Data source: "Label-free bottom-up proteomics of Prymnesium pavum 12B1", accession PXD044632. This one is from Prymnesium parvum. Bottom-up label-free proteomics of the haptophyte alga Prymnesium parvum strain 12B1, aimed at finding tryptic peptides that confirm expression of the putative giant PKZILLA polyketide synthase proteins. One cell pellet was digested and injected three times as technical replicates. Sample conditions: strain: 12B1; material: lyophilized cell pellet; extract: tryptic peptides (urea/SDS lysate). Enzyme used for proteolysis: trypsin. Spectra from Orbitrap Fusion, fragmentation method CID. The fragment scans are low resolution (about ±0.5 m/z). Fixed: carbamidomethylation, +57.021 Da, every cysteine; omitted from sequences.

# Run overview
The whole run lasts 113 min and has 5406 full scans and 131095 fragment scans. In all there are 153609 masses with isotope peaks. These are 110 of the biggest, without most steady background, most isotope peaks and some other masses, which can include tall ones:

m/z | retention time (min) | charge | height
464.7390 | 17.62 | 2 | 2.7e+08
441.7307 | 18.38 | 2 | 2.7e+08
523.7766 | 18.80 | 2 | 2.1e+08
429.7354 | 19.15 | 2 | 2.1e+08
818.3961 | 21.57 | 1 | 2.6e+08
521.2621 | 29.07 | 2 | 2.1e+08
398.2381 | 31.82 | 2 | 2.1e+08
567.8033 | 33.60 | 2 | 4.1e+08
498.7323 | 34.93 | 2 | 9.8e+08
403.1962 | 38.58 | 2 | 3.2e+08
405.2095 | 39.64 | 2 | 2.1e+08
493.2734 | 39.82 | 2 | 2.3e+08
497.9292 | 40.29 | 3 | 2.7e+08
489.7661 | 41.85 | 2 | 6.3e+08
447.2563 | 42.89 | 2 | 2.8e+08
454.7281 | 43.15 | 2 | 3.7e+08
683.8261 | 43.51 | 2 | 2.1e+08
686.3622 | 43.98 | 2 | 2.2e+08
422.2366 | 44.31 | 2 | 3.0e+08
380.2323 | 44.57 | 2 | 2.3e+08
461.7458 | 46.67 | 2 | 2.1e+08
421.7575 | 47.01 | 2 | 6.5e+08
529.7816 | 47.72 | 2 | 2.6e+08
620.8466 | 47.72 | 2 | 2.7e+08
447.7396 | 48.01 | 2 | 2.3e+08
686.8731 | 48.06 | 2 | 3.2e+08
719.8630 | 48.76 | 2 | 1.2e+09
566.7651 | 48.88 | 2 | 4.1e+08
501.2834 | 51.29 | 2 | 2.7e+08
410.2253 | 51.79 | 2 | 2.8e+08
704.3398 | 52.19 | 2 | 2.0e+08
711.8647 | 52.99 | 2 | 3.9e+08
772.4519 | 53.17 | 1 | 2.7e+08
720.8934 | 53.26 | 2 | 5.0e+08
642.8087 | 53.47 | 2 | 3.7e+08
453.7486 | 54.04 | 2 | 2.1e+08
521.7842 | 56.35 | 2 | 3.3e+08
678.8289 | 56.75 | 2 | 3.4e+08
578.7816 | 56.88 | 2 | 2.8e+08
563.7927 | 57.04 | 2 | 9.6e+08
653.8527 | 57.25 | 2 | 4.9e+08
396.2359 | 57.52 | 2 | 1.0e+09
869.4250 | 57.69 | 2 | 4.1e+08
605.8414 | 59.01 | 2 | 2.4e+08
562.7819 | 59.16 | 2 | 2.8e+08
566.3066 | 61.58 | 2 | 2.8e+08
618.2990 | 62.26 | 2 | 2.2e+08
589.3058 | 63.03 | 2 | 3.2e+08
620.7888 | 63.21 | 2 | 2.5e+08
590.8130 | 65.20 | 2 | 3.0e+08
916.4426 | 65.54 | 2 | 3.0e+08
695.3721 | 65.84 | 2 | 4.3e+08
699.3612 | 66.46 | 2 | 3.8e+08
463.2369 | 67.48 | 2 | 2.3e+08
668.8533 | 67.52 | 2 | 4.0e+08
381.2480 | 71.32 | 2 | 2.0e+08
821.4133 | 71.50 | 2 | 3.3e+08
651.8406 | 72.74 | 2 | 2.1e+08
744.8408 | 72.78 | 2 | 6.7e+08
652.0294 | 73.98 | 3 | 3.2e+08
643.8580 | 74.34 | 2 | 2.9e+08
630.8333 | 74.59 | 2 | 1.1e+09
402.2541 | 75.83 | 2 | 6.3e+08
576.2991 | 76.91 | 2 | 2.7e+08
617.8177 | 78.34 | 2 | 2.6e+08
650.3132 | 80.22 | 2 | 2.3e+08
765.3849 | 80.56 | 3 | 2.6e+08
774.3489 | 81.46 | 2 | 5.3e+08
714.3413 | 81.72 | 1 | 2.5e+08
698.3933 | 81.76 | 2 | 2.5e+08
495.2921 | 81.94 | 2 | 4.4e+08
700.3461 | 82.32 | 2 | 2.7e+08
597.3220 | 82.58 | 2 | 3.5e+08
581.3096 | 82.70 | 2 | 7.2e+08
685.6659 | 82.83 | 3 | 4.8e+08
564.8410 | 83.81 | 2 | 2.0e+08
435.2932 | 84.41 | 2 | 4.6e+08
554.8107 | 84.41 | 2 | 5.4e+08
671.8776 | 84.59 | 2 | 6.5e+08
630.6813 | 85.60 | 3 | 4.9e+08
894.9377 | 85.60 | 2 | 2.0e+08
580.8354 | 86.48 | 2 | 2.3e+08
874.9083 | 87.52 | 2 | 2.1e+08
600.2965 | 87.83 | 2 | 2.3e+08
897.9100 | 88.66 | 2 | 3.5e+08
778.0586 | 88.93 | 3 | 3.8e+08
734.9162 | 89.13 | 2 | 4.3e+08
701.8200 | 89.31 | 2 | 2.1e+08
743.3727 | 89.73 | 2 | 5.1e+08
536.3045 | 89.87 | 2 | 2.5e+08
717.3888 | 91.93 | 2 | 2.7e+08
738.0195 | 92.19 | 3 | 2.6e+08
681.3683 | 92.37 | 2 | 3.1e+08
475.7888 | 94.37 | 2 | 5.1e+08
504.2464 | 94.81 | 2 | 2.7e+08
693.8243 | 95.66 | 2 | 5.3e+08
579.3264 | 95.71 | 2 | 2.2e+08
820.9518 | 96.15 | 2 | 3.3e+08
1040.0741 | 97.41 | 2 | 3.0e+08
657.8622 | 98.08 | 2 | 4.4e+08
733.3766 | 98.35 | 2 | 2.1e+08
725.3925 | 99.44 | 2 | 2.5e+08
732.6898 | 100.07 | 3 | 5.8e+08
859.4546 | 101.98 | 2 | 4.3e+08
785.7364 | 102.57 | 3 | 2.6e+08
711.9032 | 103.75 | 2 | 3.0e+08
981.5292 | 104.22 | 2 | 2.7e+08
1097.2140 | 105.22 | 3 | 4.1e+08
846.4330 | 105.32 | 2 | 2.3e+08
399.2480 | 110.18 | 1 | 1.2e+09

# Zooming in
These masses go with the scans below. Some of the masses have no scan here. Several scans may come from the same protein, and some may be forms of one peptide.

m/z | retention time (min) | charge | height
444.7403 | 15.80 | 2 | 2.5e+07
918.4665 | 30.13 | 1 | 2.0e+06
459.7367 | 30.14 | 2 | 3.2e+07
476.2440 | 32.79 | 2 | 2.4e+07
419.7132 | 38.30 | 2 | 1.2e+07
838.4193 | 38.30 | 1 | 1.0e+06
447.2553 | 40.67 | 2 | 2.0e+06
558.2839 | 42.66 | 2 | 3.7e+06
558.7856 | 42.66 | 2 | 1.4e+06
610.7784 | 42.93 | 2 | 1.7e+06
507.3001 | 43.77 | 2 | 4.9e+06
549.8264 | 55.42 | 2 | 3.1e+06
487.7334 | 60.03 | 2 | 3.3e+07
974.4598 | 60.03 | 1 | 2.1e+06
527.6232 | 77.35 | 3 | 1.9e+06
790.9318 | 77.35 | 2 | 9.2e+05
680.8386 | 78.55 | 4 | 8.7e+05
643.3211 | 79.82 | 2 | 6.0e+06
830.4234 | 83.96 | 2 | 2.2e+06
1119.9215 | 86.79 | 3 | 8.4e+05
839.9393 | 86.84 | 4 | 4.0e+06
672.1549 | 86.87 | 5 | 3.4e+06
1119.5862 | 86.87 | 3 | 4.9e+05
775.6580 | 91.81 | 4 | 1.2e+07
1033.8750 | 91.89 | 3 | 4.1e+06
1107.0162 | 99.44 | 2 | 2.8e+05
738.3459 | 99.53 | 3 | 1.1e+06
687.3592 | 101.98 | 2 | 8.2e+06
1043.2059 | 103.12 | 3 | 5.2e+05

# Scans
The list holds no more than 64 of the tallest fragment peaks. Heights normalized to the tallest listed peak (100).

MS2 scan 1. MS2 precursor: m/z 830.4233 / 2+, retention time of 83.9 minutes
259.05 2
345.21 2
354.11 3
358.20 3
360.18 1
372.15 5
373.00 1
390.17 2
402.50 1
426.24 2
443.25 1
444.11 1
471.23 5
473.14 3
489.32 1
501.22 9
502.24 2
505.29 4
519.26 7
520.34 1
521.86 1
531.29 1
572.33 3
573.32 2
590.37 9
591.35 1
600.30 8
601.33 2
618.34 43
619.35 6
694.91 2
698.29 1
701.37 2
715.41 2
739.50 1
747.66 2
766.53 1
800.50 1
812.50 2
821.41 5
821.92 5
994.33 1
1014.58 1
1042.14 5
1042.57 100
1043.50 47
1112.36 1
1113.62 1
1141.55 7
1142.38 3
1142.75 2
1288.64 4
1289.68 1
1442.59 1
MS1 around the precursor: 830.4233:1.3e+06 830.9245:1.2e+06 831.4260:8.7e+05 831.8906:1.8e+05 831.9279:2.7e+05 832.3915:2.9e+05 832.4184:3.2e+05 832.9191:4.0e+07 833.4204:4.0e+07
What each peak is:
* 1042.57 = y10
* 1043.50 = y10+i
* 618.34 = b5
* 501.22 = b4-18
* 590.37 = a5
* 600.30 = b5-18
* 1141.55 = y11
* 519.26 = b4
* 619.35 = b5+i
* 372.15 = b3
* 821.41 = parent-18^2
* 1288.64 = y12
* 473.14 = y9^2
* 354.11 = b3-18
* 1142.38 = y11+i
* 345.21 = y3
* 812.50 = b7
* 715.41 = b6
* 502.24 = b4-18+i
* 601.33 = b5-18+i
* 1289.68 = y12+i
* 520.34 = b4+i
* 373.00 = b3+i
Top candidate: EELFVPPTTSVDPTK
Confidence: 99%
Source protein: 40S ribosomal protein S3 (AB1Y20_010291, A0AB34K8H5)

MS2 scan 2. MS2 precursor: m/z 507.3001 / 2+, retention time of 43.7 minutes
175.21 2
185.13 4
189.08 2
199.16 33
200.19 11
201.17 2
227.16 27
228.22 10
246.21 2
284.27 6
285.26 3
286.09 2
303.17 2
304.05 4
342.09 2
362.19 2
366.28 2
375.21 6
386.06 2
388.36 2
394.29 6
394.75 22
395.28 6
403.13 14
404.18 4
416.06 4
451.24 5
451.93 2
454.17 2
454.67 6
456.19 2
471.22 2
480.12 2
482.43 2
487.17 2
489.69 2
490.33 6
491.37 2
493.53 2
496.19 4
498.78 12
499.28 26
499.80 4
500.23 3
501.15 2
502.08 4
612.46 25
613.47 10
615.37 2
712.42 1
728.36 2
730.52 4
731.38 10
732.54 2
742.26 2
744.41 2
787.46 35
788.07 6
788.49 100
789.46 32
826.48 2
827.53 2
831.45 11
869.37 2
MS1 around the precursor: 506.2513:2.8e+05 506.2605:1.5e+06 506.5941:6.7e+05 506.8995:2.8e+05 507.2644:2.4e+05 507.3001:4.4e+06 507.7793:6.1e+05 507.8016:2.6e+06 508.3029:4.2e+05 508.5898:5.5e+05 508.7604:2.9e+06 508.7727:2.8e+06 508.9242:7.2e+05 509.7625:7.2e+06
What each peak is: -
Top candidate: unassigned

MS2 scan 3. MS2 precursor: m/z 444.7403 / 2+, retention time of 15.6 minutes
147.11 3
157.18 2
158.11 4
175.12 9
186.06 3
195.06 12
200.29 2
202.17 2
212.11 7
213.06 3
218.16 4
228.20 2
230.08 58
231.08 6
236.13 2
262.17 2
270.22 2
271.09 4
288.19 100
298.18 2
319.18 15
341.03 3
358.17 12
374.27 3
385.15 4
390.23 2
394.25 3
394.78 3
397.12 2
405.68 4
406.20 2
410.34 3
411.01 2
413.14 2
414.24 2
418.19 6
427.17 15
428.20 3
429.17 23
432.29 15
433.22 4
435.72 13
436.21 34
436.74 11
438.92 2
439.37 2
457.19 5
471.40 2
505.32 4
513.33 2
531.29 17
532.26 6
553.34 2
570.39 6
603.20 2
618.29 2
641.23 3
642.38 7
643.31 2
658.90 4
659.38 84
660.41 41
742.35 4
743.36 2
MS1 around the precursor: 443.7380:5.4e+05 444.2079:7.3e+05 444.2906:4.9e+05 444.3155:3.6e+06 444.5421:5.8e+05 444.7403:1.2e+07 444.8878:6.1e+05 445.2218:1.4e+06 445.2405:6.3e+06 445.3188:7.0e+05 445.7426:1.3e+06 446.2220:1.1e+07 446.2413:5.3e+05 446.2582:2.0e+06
What each peak is:
* 659.38 = y6
* 230.08 = b2
* 660.41 = y6+i
* 436.21 = parent-18^2
* 429.17 = a4
* 531.29 = y5
* 319.18 = y3
* 432.29 = y4
* 358.17 = b3
* 642.38 = y6-17
* 212.11 = b2-18
* 570.39 = b5
* 532.26 = y5+i
* 457.19 = b4
* 433.22 = y4+i
* 742.35 = b7
* 147.11 = y1
* 394.25 = y7^2
* 643.31 = y6-17+i
* 513.33 = y5-18
* 262.17 = y2
* 414.24 = y4-18
* 553.34 = b5-17
Top candidate: TQQVLGDK
Confidence: 99%
Source protein: 40S ribosomal protein S3 (AB1Y20_010291, A0AB34K8H5)

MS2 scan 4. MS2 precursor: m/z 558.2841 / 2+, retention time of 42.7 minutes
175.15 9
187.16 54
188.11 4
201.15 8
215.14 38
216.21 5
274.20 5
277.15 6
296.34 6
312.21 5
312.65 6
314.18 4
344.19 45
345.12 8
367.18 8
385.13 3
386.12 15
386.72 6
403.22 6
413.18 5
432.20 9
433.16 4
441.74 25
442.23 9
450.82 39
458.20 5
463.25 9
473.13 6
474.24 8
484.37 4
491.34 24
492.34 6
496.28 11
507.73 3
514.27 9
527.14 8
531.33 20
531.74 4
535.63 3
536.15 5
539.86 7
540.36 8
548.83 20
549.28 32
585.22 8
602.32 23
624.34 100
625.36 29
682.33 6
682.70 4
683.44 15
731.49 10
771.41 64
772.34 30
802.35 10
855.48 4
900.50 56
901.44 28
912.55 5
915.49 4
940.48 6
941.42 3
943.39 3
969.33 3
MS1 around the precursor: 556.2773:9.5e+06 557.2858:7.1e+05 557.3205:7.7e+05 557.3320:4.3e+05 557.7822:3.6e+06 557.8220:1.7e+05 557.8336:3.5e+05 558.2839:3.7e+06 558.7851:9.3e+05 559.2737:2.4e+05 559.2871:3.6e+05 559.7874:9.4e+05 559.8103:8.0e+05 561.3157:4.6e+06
What each peak is:
* 624.34 = b7-18
* 549.28 = parent-18^2
* 625.36 = b7-18+i
* 602.32 = y6
* 531.33 = y5
* 496.28 = b5-18
* 731.49 = y7
* 802.35 = y8
* 175.15 = y1
* 514.27 = b5
* 367.18 = b4-18
* 474.24 = y4
* 201.15 = b2
* 403.22 = y3
* 274.20 = y2
* 314.18 = b3
* 915.49 = y9
Top candidate: EALAEAGAEVR
Confidence: 99%
Source protein: Uncharacterized protein (AB1Y20_002755, A0AB34JAG3)

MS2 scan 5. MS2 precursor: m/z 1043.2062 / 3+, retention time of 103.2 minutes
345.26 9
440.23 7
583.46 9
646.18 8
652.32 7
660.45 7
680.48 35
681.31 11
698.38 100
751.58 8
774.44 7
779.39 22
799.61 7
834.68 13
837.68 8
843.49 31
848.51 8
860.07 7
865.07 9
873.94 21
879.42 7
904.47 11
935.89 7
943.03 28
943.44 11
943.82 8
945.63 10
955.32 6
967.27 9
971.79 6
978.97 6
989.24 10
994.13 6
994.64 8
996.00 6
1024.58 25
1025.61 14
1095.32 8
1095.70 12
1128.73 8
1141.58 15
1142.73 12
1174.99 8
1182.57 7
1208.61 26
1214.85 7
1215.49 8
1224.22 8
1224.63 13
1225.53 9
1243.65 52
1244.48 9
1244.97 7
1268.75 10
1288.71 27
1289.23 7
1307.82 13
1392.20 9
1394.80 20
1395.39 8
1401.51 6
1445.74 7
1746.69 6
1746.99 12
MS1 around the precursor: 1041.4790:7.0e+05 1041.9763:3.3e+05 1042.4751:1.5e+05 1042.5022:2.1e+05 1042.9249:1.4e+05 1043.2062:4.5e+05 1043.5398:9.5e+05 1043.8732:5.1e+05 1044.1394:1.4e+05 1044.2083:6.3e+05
What each peak is:
* 1243.65 = b11
* 680.48 = b6
* 943.03 = y17^2
* 1288.71 = y12
* 1024.58 = y10-18
* 779.39 = b7
* 1394.80 = y25^2
* 1141.58 = y11
* 1025.61 = y10-18+i
* 1224.63 = y22^2
* 1142.73 = y11+i
* 681.31 = b6+i
* 945.63 = y9
* 1244.48 = b11+i
* 345.26 = y3
* 1392.20 = b25^2
* 1128.73 = b10
* 1174.99 = y21^2
* 848.51 = y8
* 799.61 = b14^2
* 652.32 = a6
* 994.13 = b17^2
Top candidate: [Formyl]-TPLPDQVVIHDPKEELFVPPTTSVDPTK
Confidence: 40%
Source protein: 40S ribosomal protein S3 (AB1Y20_010291, A0AB34K8H5), if the peptide is right

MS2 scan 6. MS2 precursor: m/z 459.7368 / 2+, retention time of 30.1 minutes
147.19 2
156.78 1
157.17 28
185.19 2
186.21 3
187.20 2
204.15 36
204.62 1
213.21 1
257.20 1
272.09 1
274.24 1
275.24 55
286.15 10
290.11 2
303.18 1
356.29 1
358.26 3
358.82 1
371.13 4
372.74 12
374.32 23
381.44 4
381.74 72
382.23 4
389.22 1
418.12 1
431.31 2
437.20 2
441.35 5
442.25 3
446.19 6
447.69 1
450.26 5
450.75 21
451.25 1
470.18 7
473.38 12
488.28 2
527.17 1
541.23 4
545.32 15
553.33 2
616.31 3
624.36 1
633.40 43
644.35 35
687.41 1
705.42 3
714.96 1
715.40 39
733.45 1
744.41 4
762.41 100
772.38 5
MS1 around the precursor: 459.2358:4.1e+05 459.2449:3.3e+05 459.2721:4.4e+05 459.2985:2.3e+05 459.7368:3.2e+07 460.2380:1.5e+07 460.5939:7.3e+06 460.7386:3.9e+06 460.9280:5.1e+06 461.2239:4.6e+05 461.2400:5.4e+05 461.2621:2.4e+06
What each peak is:
* 762.41 = y7
* 381.74 = y7^2
* 275.24 = y3
* 633.40 = y6
* 715.40 = b7
* 204.15 = y2
* 644.35 = b6
* 157.17 = b2
* 374.32 = y4
* 450.75 = parent-18^2
* 545.32 = b5
* 473.38 = y5
* 372.74 = y7-18^2
* 286.15 = b3
* 446.19 = b4
* 772.38 = b8
* 186.21 = y2-18
* 147.19 = y1
* 431.31 = y8^2
Top candidate: GVECVVAGK
Confidence: 99%
Source protein: 40S ribosomal protein S3 (AB1Y20_010291, A0AB34K8H5)

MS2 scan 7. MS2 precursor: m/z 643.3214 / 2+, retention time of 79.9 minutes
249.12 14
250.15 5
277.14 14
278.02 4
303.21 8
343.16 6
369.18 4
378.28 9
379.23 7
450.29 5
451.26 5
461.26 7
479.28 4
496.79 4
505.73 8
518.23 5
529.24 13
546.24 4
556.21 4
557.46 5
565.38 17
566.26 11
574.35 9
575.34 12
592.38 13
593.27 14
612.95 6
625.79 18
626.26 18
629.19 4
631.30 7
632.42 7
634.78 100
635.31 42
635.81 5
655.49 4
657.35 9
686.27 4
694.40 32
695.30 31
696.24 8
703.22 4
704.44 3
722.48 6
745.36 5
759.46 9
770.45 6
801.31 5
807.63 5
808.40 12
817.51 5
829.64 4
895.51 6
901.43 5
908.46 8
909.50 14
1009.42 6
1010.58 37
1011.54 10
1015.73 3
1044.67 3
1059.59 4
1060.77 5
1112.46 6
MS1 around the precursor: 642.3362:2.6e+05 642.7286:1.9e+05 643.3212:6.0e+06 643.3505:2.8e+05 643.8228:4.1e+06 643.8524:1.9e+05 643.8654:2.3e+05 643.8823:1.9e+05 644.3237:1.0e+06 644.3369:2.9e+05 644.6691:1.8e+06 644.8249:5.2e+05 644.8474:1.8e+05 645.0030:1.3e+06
What each peak is:
* 634.78 = parent-18^2
* 635.31 = parent-17^2
* 694.40 = y5
* 565.38 = y4
* 249.12 = a2
* 277.14 = b2
* 592.38 = b5
* 378.28 = b3
* 574.35 = b5-18
* 908.46 = y7
* 303.21 = y2
* 461.26 = b4-18
* 450.29 = y3
* 451.26 = a4
* 479.28 = b4
Top candidate: LYTTLEDFQR
Confidence: 99%
Source protein: G domain-containing protein (AB1Y20_004717, A0AB34IX16)

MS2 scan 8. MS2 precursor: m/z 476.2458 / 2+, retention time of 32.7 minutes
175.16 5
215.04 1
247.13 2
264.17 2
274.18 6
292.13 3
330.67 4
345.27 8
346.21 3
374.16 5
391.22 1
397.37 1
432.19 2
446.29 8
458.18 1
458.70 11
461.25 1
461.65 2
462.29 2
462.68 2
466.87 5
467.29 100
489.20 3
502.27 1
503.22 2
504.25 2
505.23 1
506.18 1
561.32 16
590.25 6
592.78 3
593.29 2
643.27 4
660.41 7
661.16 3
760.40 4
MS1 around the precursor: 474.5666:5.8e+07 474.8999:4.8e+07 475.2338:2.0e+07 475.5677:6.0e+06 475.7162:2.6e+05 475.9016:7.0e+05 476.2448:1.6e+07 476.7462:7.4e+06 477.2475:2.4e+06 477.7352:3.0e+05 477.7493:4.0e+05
What each peak is:
* 467.29 = parent-18^2
* 561.32 = y5
* 345.27 = y3
* 446.29 = y4
* 590.25 = b5-17
* 374.16 = b3-17
* 175.16 = y1
* 760.40 = b7-17
* 643.27 = y6-17
* 330.67 = y6^2
* 292.13 = b2
* 489.20 = b4-17
Top candidate: QYVDTAVR
Confidence: 99%
Source protein: 40S ribosomal protein S3 (AB1Y20_010291, A0AB34K8H5)

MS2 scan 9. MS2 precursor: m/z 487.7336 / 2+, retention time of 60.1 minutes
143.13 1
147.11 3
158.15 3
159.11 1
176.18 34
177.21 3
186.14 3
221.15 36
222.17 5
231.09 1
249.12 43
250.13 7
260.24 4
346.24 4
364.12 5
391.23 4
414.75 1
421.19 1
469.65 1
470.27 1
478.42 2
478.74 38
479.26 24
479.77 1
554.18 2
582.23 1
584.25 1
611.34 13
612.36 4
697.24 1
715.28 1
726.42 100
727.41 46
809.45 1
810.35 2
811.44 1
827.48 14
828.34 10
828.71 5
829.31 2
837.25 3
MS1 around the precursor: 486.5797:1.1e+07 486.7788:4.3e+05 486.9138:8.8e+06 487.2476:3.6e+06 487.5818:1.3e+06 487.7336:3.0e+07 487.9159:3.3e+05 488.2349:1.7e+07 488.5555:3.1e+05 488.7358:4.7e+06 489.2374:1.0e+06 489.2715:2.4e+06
What each peak is:
* 726.42 = y6
* 727.41 = y6+i
* 249.12 = b2
* 478.74 = parent-18^2
* 221.15 = a2
* 827.48 = y7
* 611.34 = y5
* 364.12 = b3
* 346.24 = b3-18
* 391.23 = y3
* 612.36 = y5+i
* 260.24 = y2
* 147.11 = y1
* 554.18 = y4
* 231.09 = b2-18
* 697.24 = b6-18
* 421.19 = b4
* 715.28 = b6
* 584.25 = b5
Top candidate: FTDGYMIK
Confidence: 99%
Source protein: 40S ribosomal protein S3 (AB1Y20_010291, A0AB34K8H5)

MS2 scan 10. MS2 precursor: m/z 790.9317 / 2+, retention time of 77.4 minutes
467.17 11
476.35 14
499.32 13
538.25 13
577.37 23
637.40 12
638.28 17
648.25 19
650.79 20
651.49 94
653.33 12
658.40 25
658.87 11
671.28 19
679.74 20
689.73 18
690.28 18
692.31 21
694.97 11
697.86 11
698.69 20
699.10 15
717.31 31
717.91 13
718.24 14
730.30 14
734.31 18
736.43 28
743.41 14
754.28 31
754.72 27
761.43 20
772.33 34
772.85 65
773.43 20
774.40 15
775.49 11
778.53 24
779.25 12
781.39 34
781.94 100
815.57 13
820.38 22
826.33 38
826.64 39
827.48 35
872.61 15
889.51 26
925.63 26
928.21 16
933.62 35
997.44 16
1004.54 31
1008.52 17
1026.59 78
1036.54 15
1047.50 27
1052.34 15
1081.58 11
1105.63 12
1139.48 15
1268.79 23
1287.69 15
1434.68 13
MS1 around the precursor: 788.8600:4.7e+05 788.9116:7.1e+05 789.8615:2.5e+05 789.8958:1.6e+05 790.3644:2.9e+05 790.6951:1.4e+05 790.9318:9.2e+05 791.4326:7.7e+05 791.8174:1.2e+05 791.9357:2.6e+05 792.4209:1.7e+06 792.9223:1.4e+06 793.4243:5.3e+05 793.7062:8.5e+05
What each peak is:
* 781.94 = parent-18^2
* 1026.59 = y9
* 933.62 = b8
* 1004.54 = b9
* 889.51 = y8
* 577.37 = y5
* 1268.79 = y11
* 820.38 = b7
* 692.31 = b6
* 761.43 = y7
* 648.25 = y6
* 1008.52 = y9-18
* 1287.69 = b12-18
* 699.10 = y12^2
* 743.41 = y7-18
* 476.35 = y4
* 538.25 = b5-17
* 1434.68 = b13
* 1105.63 = b10
Top candidate: LAQELHQLATSIEK
Confidence: 99%
Source protein: RCC1-like domain-containing protein (AB1Y20_016572, A0AB34IDR3)

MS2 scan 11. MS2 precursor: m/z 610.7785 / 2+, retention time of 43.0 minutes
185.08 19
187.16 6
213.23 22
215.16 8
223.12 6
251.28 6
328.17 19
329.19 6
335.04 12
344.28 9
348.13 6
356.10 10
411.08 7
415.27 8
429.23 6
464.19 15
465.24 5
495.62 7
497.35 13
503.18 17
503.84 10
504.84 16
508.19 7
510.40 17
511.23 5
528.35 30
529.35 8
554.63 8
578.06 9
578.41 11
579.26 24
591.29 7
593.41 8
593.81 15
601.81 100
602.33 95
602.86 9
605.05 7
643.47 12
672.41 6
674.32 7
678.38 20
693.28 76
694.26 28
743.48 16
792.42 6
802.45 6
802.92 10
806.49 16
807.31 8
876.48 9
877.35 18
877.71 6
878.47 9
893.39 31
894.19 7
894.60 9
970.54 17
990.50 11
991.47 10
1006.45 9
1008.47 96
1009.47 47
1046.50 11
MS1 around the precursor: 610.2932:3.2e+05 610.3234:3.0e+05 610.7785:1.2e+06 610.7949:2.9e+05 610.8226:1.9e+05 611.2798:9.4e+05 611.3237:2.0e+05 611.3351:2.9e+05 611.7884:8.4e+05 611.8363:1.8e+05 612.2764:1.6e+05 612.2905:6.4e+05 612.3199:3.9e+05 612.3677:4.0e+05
What each peak is:
* 601.81 = parent-18^2
* 1008.47 = y8
* 693.28 = y5
* 1009.47 = y8+i
* 893.39 = y7
* 528.35 = b5
* 694.26 = y5+i
* 213.23 = b2
* 328.17 = b3
* 510.40 = b5-18
* 504.84 = y8^2
* 806.49 = y6
* 464.19 = y3
* 335.04 = y2
* 643.47 = b6
* 1046.50 = b9
* 415.27 = b4
* 807.31 = y6+i
* 529.35 = b5+i
* 465.24 = y3+i
* 511.23 = b5-18+i
Top candidate: LVDSLDNECR
Confidence: 99%
Source protein: RCC1-like domain-containing protein (AB1Y20_016572, A0AB34IDR3)

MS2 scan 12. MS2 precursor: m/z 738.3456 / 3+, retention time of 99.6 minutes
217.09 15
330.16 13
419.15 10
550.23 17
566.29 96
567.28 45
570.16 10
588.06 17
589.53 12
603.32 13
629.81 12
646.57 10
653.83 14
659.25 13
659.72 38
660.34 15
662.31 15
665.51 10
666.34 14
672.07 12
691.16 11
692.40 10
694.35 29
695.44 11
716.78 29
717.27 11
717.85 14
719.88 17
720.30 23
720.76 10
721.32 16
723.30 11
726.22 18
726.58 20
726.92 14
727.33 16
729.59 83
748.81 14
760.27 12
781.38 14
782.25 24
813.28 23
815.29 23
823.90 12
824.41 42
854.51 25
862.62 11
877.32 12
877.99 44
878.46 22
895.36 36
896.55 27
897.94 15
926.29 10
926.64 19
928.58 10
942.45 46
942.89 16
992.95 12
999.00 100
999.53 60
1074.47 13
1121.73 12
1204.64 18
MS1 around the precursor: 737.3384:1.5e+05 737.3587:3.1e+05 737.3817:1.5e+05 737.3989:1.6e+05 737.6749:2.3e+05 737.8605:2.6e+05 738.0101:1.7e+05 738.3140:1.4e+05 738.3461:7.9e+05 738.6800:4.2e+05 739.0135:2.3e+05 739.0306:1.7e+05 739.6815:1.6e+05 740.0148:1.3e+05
What each peak is:
* 999.00 = y16^2
* 942.45 = y15^2
* 877.99 = y14^2
* 782.25 = y6
* 926.64 = b15^2
* 588.06 = b5
* 217.09 = b2
* 748.81 = y12^2
* 330.16 = b3
* 717.27 = b6
* 419.15 = y10^3
* 570.16 = b5-18
Top candidate: SELEEELEELETYKEQSK
Confidence: 90%
Source protein: Uncharacterized protein (AB1Y20_015842, A0AB34K242)

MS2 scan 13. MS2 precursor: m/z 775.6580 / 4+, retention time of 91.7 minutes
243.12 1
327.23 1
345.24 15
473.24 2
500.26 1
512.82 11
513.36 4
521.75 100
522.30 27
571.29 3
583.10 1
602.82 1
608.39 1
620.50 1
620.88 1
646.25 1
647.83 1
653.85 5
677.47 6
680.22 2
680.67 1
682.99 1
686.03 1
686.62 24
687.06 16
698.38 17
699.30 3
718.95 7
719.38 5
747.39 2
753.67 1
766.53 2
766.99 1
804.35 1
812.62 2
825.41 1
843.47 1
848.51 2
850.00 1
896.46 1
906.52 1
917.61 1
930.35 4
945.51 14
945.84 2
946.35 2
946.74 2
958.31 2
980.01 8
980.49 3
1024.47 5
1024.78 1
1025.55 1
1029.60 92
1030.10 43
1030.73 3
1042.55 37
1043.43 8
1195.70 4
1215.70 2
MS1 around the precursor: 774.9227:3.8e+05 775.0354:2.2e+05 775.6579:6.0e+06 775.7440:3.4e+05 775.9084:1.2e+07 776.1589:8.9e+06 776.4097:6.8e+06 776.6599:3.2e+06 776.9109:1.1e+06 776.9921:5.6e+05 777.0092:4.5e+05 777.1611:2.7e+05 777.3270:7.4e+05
Against scan 1, this peptide measures about 1439.77 Da heavier. Shared peaks include that scan's y3, y9^2 and y10.
What each peak is:
* 521.75 = y10^2
* 1029.60 = b18^2
* 1042.55 = y10
* 687.06 = b18^3
* 345.24 = y3
* 945.51 = y9
* 980.01 = b17^2
* 1043.43 = y10+i
* 719.38 = b19^3
* 1024.47 = y10-18
* 653.85 = b17^3
* 930.35 = y25^3
* 571.29 = y11^2
* 473.24 = y9^2
Top candidate: TPLPDQVVIHDPKEELFVPPTTSVDPTK
Confidence: 90%
Source protein: 40S ribosomal protein S3 (AB1Y20_010291, A0AB34K8H5)

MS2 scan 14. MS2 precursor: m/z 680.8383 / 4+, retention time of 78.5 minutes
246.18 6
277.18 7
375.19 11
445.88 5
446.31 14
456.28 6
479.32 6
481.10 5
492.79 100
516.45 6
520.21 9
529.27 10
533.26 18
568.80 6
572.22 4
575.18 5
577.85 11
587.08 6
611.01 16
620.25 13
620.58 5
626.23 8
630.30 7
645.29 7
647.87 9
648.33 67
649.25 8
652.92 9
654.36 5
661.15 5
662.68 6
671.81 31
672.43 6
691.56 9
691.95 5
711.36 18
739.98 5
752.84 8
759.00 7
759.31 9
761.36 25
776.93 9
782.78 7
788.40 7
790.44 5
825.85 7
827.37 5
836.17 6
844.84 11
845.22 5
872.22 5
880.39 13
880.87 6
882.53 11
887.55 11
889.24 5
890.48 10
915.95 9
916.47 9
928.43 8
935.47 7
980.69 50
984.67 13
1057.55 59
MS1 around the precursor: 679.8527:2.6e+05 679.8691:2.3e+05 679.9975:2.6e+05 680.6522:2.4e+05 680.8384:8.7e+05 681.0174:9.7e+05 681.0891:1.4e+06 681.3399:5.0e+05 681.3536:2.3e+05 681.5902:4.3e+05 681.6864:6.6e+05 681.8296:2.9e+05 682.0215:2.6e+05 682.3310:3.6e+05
What each peak is:
* 648.33 = y6
* 980.69 = b19^2
* 761.36 = y7
* 533.26 = y5
* 611.01 = b18^3
* 446.31 = y4
* 880.39 = b17^2
* 844.84 = b16^2
* 375.19 = y3
* 890.48 = y8
* 916.47 = b18^2
* 759.31 = b22^3 or b14^2
* 649.25 = y6+i
* 277.18 = b5^2
* 630.30 = y6-18
* 246.18 = y2
Top candidate: SRPVILIDTPGHDDTAAAEIDSAEAR
Confidence: 99%
Source protein: G domain-containing protein (AB1Y20_004717, A0AB34IX16)

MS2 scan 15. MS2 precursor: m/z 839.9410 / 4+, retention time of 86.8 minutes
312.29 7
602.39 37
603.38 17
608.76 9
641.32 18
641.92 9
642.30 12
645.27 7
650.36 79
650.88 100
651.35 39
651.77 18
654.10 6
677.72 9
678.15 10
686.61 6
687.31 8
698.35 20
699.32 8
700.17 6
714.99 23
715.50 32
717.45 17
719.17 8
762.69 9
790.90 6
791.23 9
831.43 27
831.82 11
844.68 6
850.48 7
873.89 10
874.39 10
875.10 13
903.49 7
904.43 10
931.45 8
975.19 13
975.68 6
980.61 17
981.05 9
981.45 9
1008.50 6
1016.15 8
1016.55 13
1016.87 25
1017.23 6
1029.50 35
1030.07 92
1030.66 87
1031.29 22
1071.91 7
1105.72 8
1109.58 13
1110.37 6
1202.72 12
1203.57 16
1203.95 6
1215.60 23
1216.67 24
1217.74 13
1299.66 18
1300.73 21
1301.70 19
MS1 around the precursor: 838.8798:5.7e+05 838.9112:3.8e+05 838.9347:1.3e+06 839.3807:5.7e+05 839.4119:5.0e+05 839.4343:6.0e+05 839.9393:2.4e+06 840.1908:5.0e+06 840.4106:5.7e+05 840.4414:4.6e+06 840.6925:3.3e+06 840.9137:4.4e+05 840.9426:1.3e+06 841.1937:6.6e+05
Relative to scan 13, the neutral mass is about 257.13 Da heavier. The peaks in common include scan 13's b18^2 and b19^3. Shifted by that mass, divided by the ion's charge: scan 13's y3 to 602.39 (y5 here), y9 to 1202.72 (y11 here), y10 to 1299.66 (y12 here), y10^2 to 650.36 (y12^2 here), y25^3 to 1016.15 (y27^3 here).
What each peak is:
* 650.36 = y12^2
* 602.39 = y5
* 1029.50 = b18^2
* 1215.60 = b11
* 714.99 = y19^3
* 1299.66 = y12
* 603.38 = y5+i
* 717.45 = y6
* 1202.72 = y11
* 1105.72 = y10
* 1016.15 = y27^3
* 719.17 = b19^3
* 312.29 = b3
* 850.48 = b8
* 1071.91 = y19^2
* 903.49 = y8
Top candidate: TPLPDQVVIHDPKEELFVPPTTSVDPTKEK
Confidence: 90%
Source protein: 40S ribosomal protein S3 (AB1Y20_010291, A0AB34K8H5)

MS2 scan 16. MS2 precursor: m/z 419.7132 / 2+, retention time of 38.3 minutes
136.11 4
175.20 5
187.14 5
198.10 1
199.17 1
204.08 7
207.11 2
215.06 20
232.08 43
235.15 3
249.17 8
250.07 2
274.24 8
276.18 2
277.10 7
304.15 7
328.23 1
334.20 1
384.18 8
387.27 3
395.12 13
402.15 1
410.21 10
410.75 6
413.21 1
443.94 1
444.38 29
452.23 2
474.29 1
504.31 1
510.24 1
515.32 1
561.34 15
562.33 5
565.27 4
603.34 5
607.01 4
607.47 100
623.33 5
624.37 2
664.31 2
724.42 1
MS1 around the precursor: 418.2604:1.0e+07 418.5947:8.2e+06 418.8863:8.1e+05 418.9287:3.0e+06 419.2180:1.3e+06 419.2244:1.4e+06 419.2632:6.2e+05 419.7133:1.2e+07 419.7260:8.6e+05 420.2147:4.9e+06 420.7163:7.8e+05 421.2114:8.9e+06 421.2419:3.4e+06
What each peak is:
* 607.47 = y5
* 232.08 = b2
* 444.38 = y4
* 215.06 = b2-17
* 395.12 = b3
* 384.18 = y6^2
* 274.24 = y2
* 204.08 = a2
* 304.15 = y5^2
* 410.75 = parent-18^2
* 175.20 = y1
* 136.11 = immonium Y
* 565.27 = b5
* 387.27 = y3
* 664.31 = b6
Top candidate: ACYGIVR
Confidence: 99%
Source protein: 40S ribosomal protein S3 (AB1Y20_010291, A0AB34K8H5)

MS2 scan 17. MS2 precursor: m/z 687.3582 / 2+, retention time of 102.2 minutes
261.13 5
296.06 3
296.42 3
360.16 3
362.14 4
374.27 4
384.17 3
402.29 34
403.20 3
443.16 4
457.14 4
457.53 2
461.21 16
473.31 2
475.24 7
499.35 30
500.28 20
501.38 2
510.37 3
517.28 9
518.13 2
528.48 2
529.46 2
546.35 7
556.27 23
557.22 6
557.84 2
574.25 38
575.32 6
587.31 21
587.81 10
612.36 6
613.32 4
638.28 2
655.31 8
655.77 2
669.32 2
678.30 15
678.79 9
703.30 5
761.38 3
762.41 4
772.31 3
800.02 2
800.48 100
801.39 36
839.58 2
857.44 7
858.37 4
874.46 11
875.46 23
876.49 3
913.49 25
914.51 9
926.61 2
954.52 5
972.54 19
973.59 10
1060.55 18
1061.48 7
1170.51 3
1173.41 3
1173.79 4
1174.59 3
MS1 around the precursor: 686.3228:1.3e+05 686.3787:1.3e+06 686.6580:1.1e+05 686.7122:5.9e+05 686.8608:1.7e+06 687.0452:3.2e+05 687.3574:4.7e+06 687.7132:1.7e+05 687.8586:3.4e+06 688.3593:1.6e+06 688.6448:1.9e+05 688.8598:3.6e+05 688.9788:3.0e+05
What each peak is:
* 800.48 = y7
* 574.25 = b5
* 801.39 = y7+i
* 402.29 = y4
* 499.35 = y5-18
* 913.49 = y8
* 556.27 = b5-18
* 587.31 = y10^2
* 972.54 = b8
* 1060.55 = y9
* 461.21 = b4
* 678.30 = parent-18^2
* 973.59 = b8+i
* 517.28 = y5
* 914.51 = y8+i
* 857.44 = b7
* 1061.48 = y9+i
* 546.35 = a5
* 557.22 = b5-18+i
* 575.32 = b5+i
* 703.30 = y6
* 954.52 = b8-18
* 443.16 = b4-18
* 858.37 = b7+i
* 403.20 = y4+i
* 384.17 = y4-18
* 1170.51 = b10
* 839.58 = b7-18
* 518.13 = y5+i
Top candidate: VTIM[Oxidation]LPWDPTGK
Confidence: 99%
Source protein: 40S ribosomal protein S3 (AB1Y20_010291, A0AB34K8H5)

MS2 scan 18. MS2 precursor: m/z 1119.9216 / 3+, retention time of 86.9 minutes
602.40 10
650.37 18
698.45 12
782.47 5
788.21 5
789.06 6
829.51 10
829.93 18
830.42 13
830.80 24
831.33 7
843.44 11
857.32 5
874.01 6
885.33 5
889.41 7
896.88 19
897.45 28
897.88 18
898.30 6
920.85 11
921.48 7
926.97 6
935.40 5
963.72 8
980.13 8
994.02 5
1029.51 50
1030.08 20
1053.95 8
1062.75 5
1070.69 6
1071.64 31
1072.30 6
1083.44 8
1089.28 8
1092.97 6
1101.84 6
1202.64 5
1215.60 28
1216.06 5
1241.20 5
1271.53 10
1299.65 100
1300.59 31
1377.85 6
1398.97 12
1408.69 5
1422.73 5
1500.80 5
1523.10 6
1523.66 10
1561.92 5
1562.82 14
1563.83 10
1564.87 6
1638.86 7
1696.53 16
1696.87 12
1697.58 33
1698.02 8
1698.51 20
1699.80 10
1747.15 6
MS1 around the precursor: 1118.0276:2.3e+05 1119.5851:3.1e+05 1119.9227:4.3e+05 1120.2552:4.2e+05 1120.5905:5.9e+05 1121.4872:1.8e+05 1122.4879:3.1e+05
What each peak is:
* 1299.65 = y12
* 1029.51 = b18^2
* 1071.64 = y19^2
* 1300.59 = y12+i
* 1215.60 = b11
* 897.45 = b16-18^2
* 650.37 = y12^2
* 829.93 = y15^2
* 1398.97 = y13
* 602.40 = y5
* 1523.66 = y27^2
* 1271.53 = b23^2
* 963.72 = b9
* 980.13 = b17^2
* 1422.73 = b13-18
* 1202.64 = y11
Top candidate: TPLPDQVVIHDPKEELFVPPTTSVDPTKEK isolated at M+1
Confidence: 90%
Source protein: 40S ribosomal protein S3 (AB1Y20_010291, A0AB34K8H5)

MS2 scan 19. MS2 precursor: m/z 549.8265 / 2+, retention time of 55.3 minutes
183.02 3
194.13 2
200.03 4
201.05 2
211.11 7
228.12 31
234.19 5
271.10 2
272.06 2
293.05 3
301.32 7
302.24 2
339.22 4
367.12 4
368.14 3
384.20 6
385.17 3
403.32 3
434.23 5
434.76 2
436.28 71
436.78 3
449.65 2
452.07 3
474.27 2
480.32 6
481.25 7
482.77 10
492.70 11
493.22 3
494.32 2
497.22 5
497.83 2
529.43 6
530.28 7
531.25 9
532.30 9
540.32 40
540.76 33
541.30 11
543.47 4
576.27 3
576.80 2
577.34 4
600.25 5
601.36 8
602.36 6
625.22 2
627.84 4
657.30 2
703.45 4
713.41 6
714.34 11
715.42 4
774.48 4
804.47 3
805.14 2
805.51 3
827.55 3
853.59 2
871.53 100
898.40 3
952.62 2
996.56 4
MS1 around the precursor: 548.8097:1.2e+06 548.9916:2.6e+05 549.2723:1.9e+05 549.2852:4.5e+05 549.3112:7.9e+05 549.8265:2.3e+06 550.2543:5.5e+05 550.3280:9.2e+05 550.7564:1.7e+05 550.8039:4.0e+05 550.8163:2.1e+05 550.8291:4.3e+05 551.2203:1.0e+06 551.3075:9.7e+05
What each peak is:
* 871.53 = y8
* 436.28 = y8^2
* 540.76 = parent-18^2
* 228.12 = b2
* 211.11 = b2-17
* 480.32 = b5-17
* 497.22 = b5
* 703.45 = y6
* 774.48 = y7
* 200.03 = a2
* 853.59 = y8-18
* 625.22 = b6
* 952.62 = b9
* 474.27 = y4
Top candidate: LNPATQTILK
Confidence: 99%
Source protein: G domain-containing protein (AB1Y20_004717, A0AB34IX16)

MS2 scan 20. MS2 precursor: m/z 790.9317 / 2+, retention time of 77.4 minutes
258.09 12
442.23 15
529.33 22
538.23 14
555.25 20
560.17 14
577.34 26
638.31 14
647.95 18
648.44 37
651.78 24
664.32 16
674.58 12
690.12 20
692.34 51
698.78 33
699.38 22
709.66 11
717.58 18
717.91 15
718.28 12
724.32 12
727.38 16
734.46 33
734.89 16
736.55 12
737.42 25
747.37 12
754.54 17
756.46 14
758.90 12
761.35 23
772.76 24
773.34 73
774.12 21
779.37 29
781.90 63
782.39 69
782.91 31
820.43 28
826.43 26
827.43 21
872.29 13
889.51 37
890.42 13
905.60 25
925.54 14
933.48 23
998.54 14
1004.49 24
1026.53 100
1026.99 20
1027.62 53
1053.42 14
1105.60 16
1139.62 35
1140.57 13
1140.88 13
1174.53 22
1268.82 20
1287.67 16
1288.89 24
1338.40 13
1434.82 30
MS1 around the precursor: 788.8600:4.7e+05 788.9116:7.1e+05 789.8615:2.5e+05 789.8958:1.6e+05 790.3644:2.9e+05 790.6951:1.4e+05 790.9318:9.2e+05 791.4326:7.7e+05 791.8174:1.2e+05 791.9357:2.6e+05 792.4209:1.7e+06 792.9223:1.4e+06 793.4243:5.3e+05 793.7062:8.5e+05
The same precursor as scan 10 and at about the same time. Recurring here: scan 10's b10, b13, y5, y6, y7, y8, y9 and y12^2.
What each peak is:
* 1026.53 = y9
* 782.39 = parent-18^2
* 692.34 = b6
* 889.51 = y8
* 648.44 = y6
* 1139.62 = y10
* 698.78 = y12^2
* 734.46 = y13^2
* 1434.82 = b13
* 820.43 = b7
* 577.34 = y5
* 1004.49 = b9
* 933.48 = b8
* 761.35 = y7
* 1174.53 = b11-18
* 555.25 = b5
* 664.32 = a6
* 1287.67 = b12-18
* 1105.60 = b10
* 717.91 = b13^2
* 442.23 = b4
* 538.23 = b5-17
* 1140.57 = y10+i
* 890.42 = y8+i
* 258.09 = y2-18
Top candidate: LAQELHQLATSIEK
Confidence: 99%
Source protein: RCC1-like domain-containing protein (AB1Y20_016572, A0AB34IDR3)

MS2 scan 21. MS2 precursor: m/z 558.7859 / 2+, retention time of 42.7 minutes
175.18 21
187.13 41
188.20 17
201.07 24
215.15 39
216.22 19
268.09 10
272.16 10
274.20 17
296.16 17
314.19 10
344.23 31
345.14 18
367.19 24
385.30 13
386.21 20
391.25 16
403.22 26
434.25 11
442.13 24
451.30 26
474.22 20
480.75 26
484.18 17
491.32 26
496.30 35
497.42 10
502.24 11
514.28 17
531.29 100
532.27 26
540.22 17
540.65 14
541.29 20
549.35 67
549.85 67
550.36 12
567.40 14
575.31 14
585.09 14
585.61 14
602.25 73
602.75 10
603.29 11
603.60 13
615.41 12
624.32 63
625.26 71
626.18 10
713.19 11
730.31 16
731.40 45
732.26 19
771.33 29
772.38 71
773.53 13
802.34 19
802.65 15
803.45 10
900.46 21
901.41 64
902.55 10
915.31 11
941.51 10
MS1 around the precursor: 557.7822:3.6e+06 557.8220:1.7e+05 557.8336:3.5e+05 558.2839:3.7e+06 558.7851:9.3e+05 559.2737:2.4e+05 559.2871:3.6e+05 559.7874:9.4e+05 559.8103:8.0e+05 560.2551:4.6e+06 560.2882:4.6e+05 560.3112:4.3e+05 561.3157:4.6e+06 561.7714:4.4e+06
What each peak is:
* 531.29 = y5
* 602.25 = y6
* 549.35 = parent-18^2
* 624.32 = b7-18
* 731.40 = y7
* 496.30 = b5-18
* 532.27 = y5+i
* 403.22 = y3
* 367.19 = b4-18
* 201.07 = b2
* 175.18 = y1
* 386.21 = y3-17
* 474.22 = y4
* 732.26 = y7+i
* 802.34 = y8
* 296.16 = b3-18
* 514.28 = b5
* 274.20 = y2
* 385.30 = b4
* 941.51 = b10
* 314.19 = b3
* 497.42 = b5-18+i
Top candidate: EALAEAGAEVR isolated at M+1
Confidence: 99%
Source protein: Uncharacterized protein (AB1Y20_002755, A0AB34JAG3)

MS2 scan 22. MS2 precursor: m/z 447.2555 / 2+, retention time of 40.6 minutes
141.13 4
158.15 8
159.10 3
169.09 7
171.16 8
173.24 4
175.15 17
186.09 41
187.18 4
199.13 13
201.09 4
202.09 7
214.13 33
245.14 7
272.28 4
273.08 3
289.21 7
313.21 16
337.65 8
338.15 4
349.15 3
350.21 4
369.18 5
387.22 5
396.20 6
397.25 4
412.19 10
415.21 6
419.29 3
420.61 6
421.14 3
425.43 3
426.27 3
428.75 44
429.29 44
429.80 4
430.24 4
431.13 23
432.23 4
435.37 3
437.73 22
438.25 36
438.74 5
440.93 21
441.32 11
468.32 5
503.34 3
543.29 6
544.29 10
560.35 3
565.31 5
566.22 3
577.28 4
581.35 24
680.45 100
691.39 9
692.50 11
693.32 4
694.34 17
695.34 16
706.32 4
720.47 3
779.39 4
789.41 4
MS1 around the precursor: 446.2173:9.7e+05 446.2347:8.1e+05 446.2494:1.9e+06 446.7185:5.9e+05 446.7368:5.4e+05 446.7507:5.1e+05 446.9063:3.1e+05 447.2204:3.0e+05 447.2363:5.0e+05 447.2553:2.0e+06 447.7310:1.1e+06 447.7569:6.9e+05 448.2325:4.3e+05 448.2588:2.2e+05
What each peak is:
* 680.45 = y6
* 186.09 = a2
* 438.25 = parent-18^2
* 214.13 = b2
* 581.35 = y5
* 313.21 = b3
* 468.32 = y4
* 779.39 = y7
* 426.27 = b4
Top candidate: NVVIAYSK
Confidence: 60%
Source protein: G domain-containing protein (AB1Y20_004717, A0AB34IX16), if the peptide is right

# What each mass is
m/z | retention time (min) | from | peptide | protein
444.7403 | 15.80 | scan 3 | TQQVLGDK | 40S ribosomal protein S3 (A0AB34K8H5)
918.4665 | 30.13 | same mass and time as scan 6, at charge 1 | GVECVVAGK | 40S ribosomal protein S3 (A0AB34K8H5)
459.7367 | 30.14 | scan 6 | GVECVVAGK | 40S ribosomal protein S3 (A0AB34K8H5)
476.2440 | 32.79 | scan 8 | QYVDTAVR | 40S ribosomal protein S3 (A0AB34K8H5)
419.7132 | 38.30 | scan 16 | ACYGIVR | 40S ribosomal protein S3 (A0AB34K8H5)
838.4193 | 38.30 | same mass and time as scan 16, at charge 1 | ACYGIVR | 40S ribosomal protein S3 (A0AB34K8H5)
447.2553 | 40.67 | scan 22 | NVVIAYSK (uncertain) | G domain-containing protein (A0AB34IX16), if the peptide is right
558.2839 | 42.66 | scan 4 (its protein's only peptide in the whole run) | EALAEAGAEVR | Uncharacterized protein (A0AB34JAG3) (rests on one peptide)
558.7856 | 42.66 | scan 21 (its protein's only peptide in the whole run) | EALAEAGAEVR isolated at M+1 | Uncharacterized protein (A0AB34JAG3) (rests on one peptide)
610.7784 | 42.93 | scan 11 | LVDSLDNECR | RCC1-like domain-containing protein (A0AB34IDR3)
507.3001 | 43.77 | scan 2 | unassigned | -
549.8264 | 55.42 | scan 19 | LNPATQTILK | G domain-containing protein (A0AB34IX16)
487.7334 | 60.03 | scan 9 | FTDGYMIK | 40S ribosomal protein S3 (A0AB34K8H5)
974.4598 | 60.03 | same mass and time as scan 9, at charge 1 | FTDGYMIK | 40S ribosomal protein S3 (A0AB34K8H5)
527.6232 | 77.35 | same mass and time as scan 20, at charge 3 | LAQELHQLATSIEK | RCC1-like domain-containing protein (A0AB34IDR3)
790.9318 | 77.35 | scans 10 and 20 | LAQELHQLATSIEK | RCC1-like domain-containing protein (A0AB34IDR3)
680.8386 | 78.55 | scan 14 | SRPVILIDTPGHDDTAAAEIDSAEAR | G domain-containing protein (A0AB34IX16)
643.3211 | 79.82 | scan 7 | LYTTLEDFQR | G domain-containing protein (A0AB34IX16)
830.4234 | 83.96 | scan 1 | EELFVPPTTSVDPTK | 40S ribosomal protein S3 (A0AB34K8H5)
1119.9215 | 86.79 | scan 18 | TPLPDQVVIHDPKEELFVPPTTSVDPTKEK isolated at M+1 | 40S ribosomal protein S3 (A0AB34K8H5)
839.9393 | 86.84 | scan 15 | TPLPDQVVIHDPKEELFVPPTTSVDPTKEK | 40S ribosomal protein S3 (A0AB34K8H5)
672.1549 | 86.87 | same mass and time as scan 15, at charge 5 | TPLPDQVVIHDPKEELFVPPTTSVDPTKEK | 40S ribosomal protein S3 (A0AB34K8H5)
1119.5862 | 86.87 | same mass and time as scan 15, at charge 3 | TPLPDQVVIHDPKEELFVPPTTSVDPTKEK | 40S ribosomal protein S3 (A0AB34K8H5)
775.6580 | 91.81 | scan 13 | TPLPDQVVIHDPKEELFVPPTTSVDPTK | 40S ribosomal protein S3 (A0AB34K8H5)
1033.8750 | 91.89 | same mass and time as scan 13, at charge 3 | TPLPDQVVIHDPKEELFVPPTTSVDPTK | 40S ribosomal protein S3 (A0AB34K8H5)
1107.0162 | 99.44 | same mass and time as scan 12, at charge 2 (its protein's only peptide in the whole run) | SELEEELEELETYKEQSK | Uncharacterized protein (A0AB34K242) (rests on one peptide)
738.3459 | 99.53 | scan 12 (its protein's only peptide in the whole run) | SELEEELEELETYKEQSK | Uncharacterized protein (A0AB34K242) (rests on one peptide)
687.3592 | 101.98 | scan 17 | VTIM[Oxidation]LPWDPTGK | 40S ribosomal protein S3 (A0AB34K8H5)
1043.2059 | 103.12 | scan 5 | [Formyl]-TPLPDQVVIHDPKEELFVPPTTSVDPTK (only a guess) | 40S ribosomal protein S3 (A0AB34K8H5), if the peptide is right

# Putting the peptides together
- Scans 1, 3, 6, 8, 9, 13, 15, 16, 17 and 18: 9 peptides of 40S ribosomal protein S3 (AB1Y20_010291, A0AB34K8H5). These scans cover residues 55-62, 118-124, 133-141, 152-159, 166-173, 186-197 and 202-231 of its 232 residues. Scan 5 may belong here too.
- Scans 7, 14 and 19: 3 peptides of G domain-containing protein (AB1Y20_004717, A0AB34IX16). These scans cover residues 66-75, 154-179 and 214-223 of its 472 residues. Scan 22 may belong here too.
- Scans 10, 11 and 20: 2 peptides of RCC1-like domain-containing protein (AB1Y20_016572, A0AB34IDR3). These scans cover residues 448-457 and 644-657 of its 870 residues.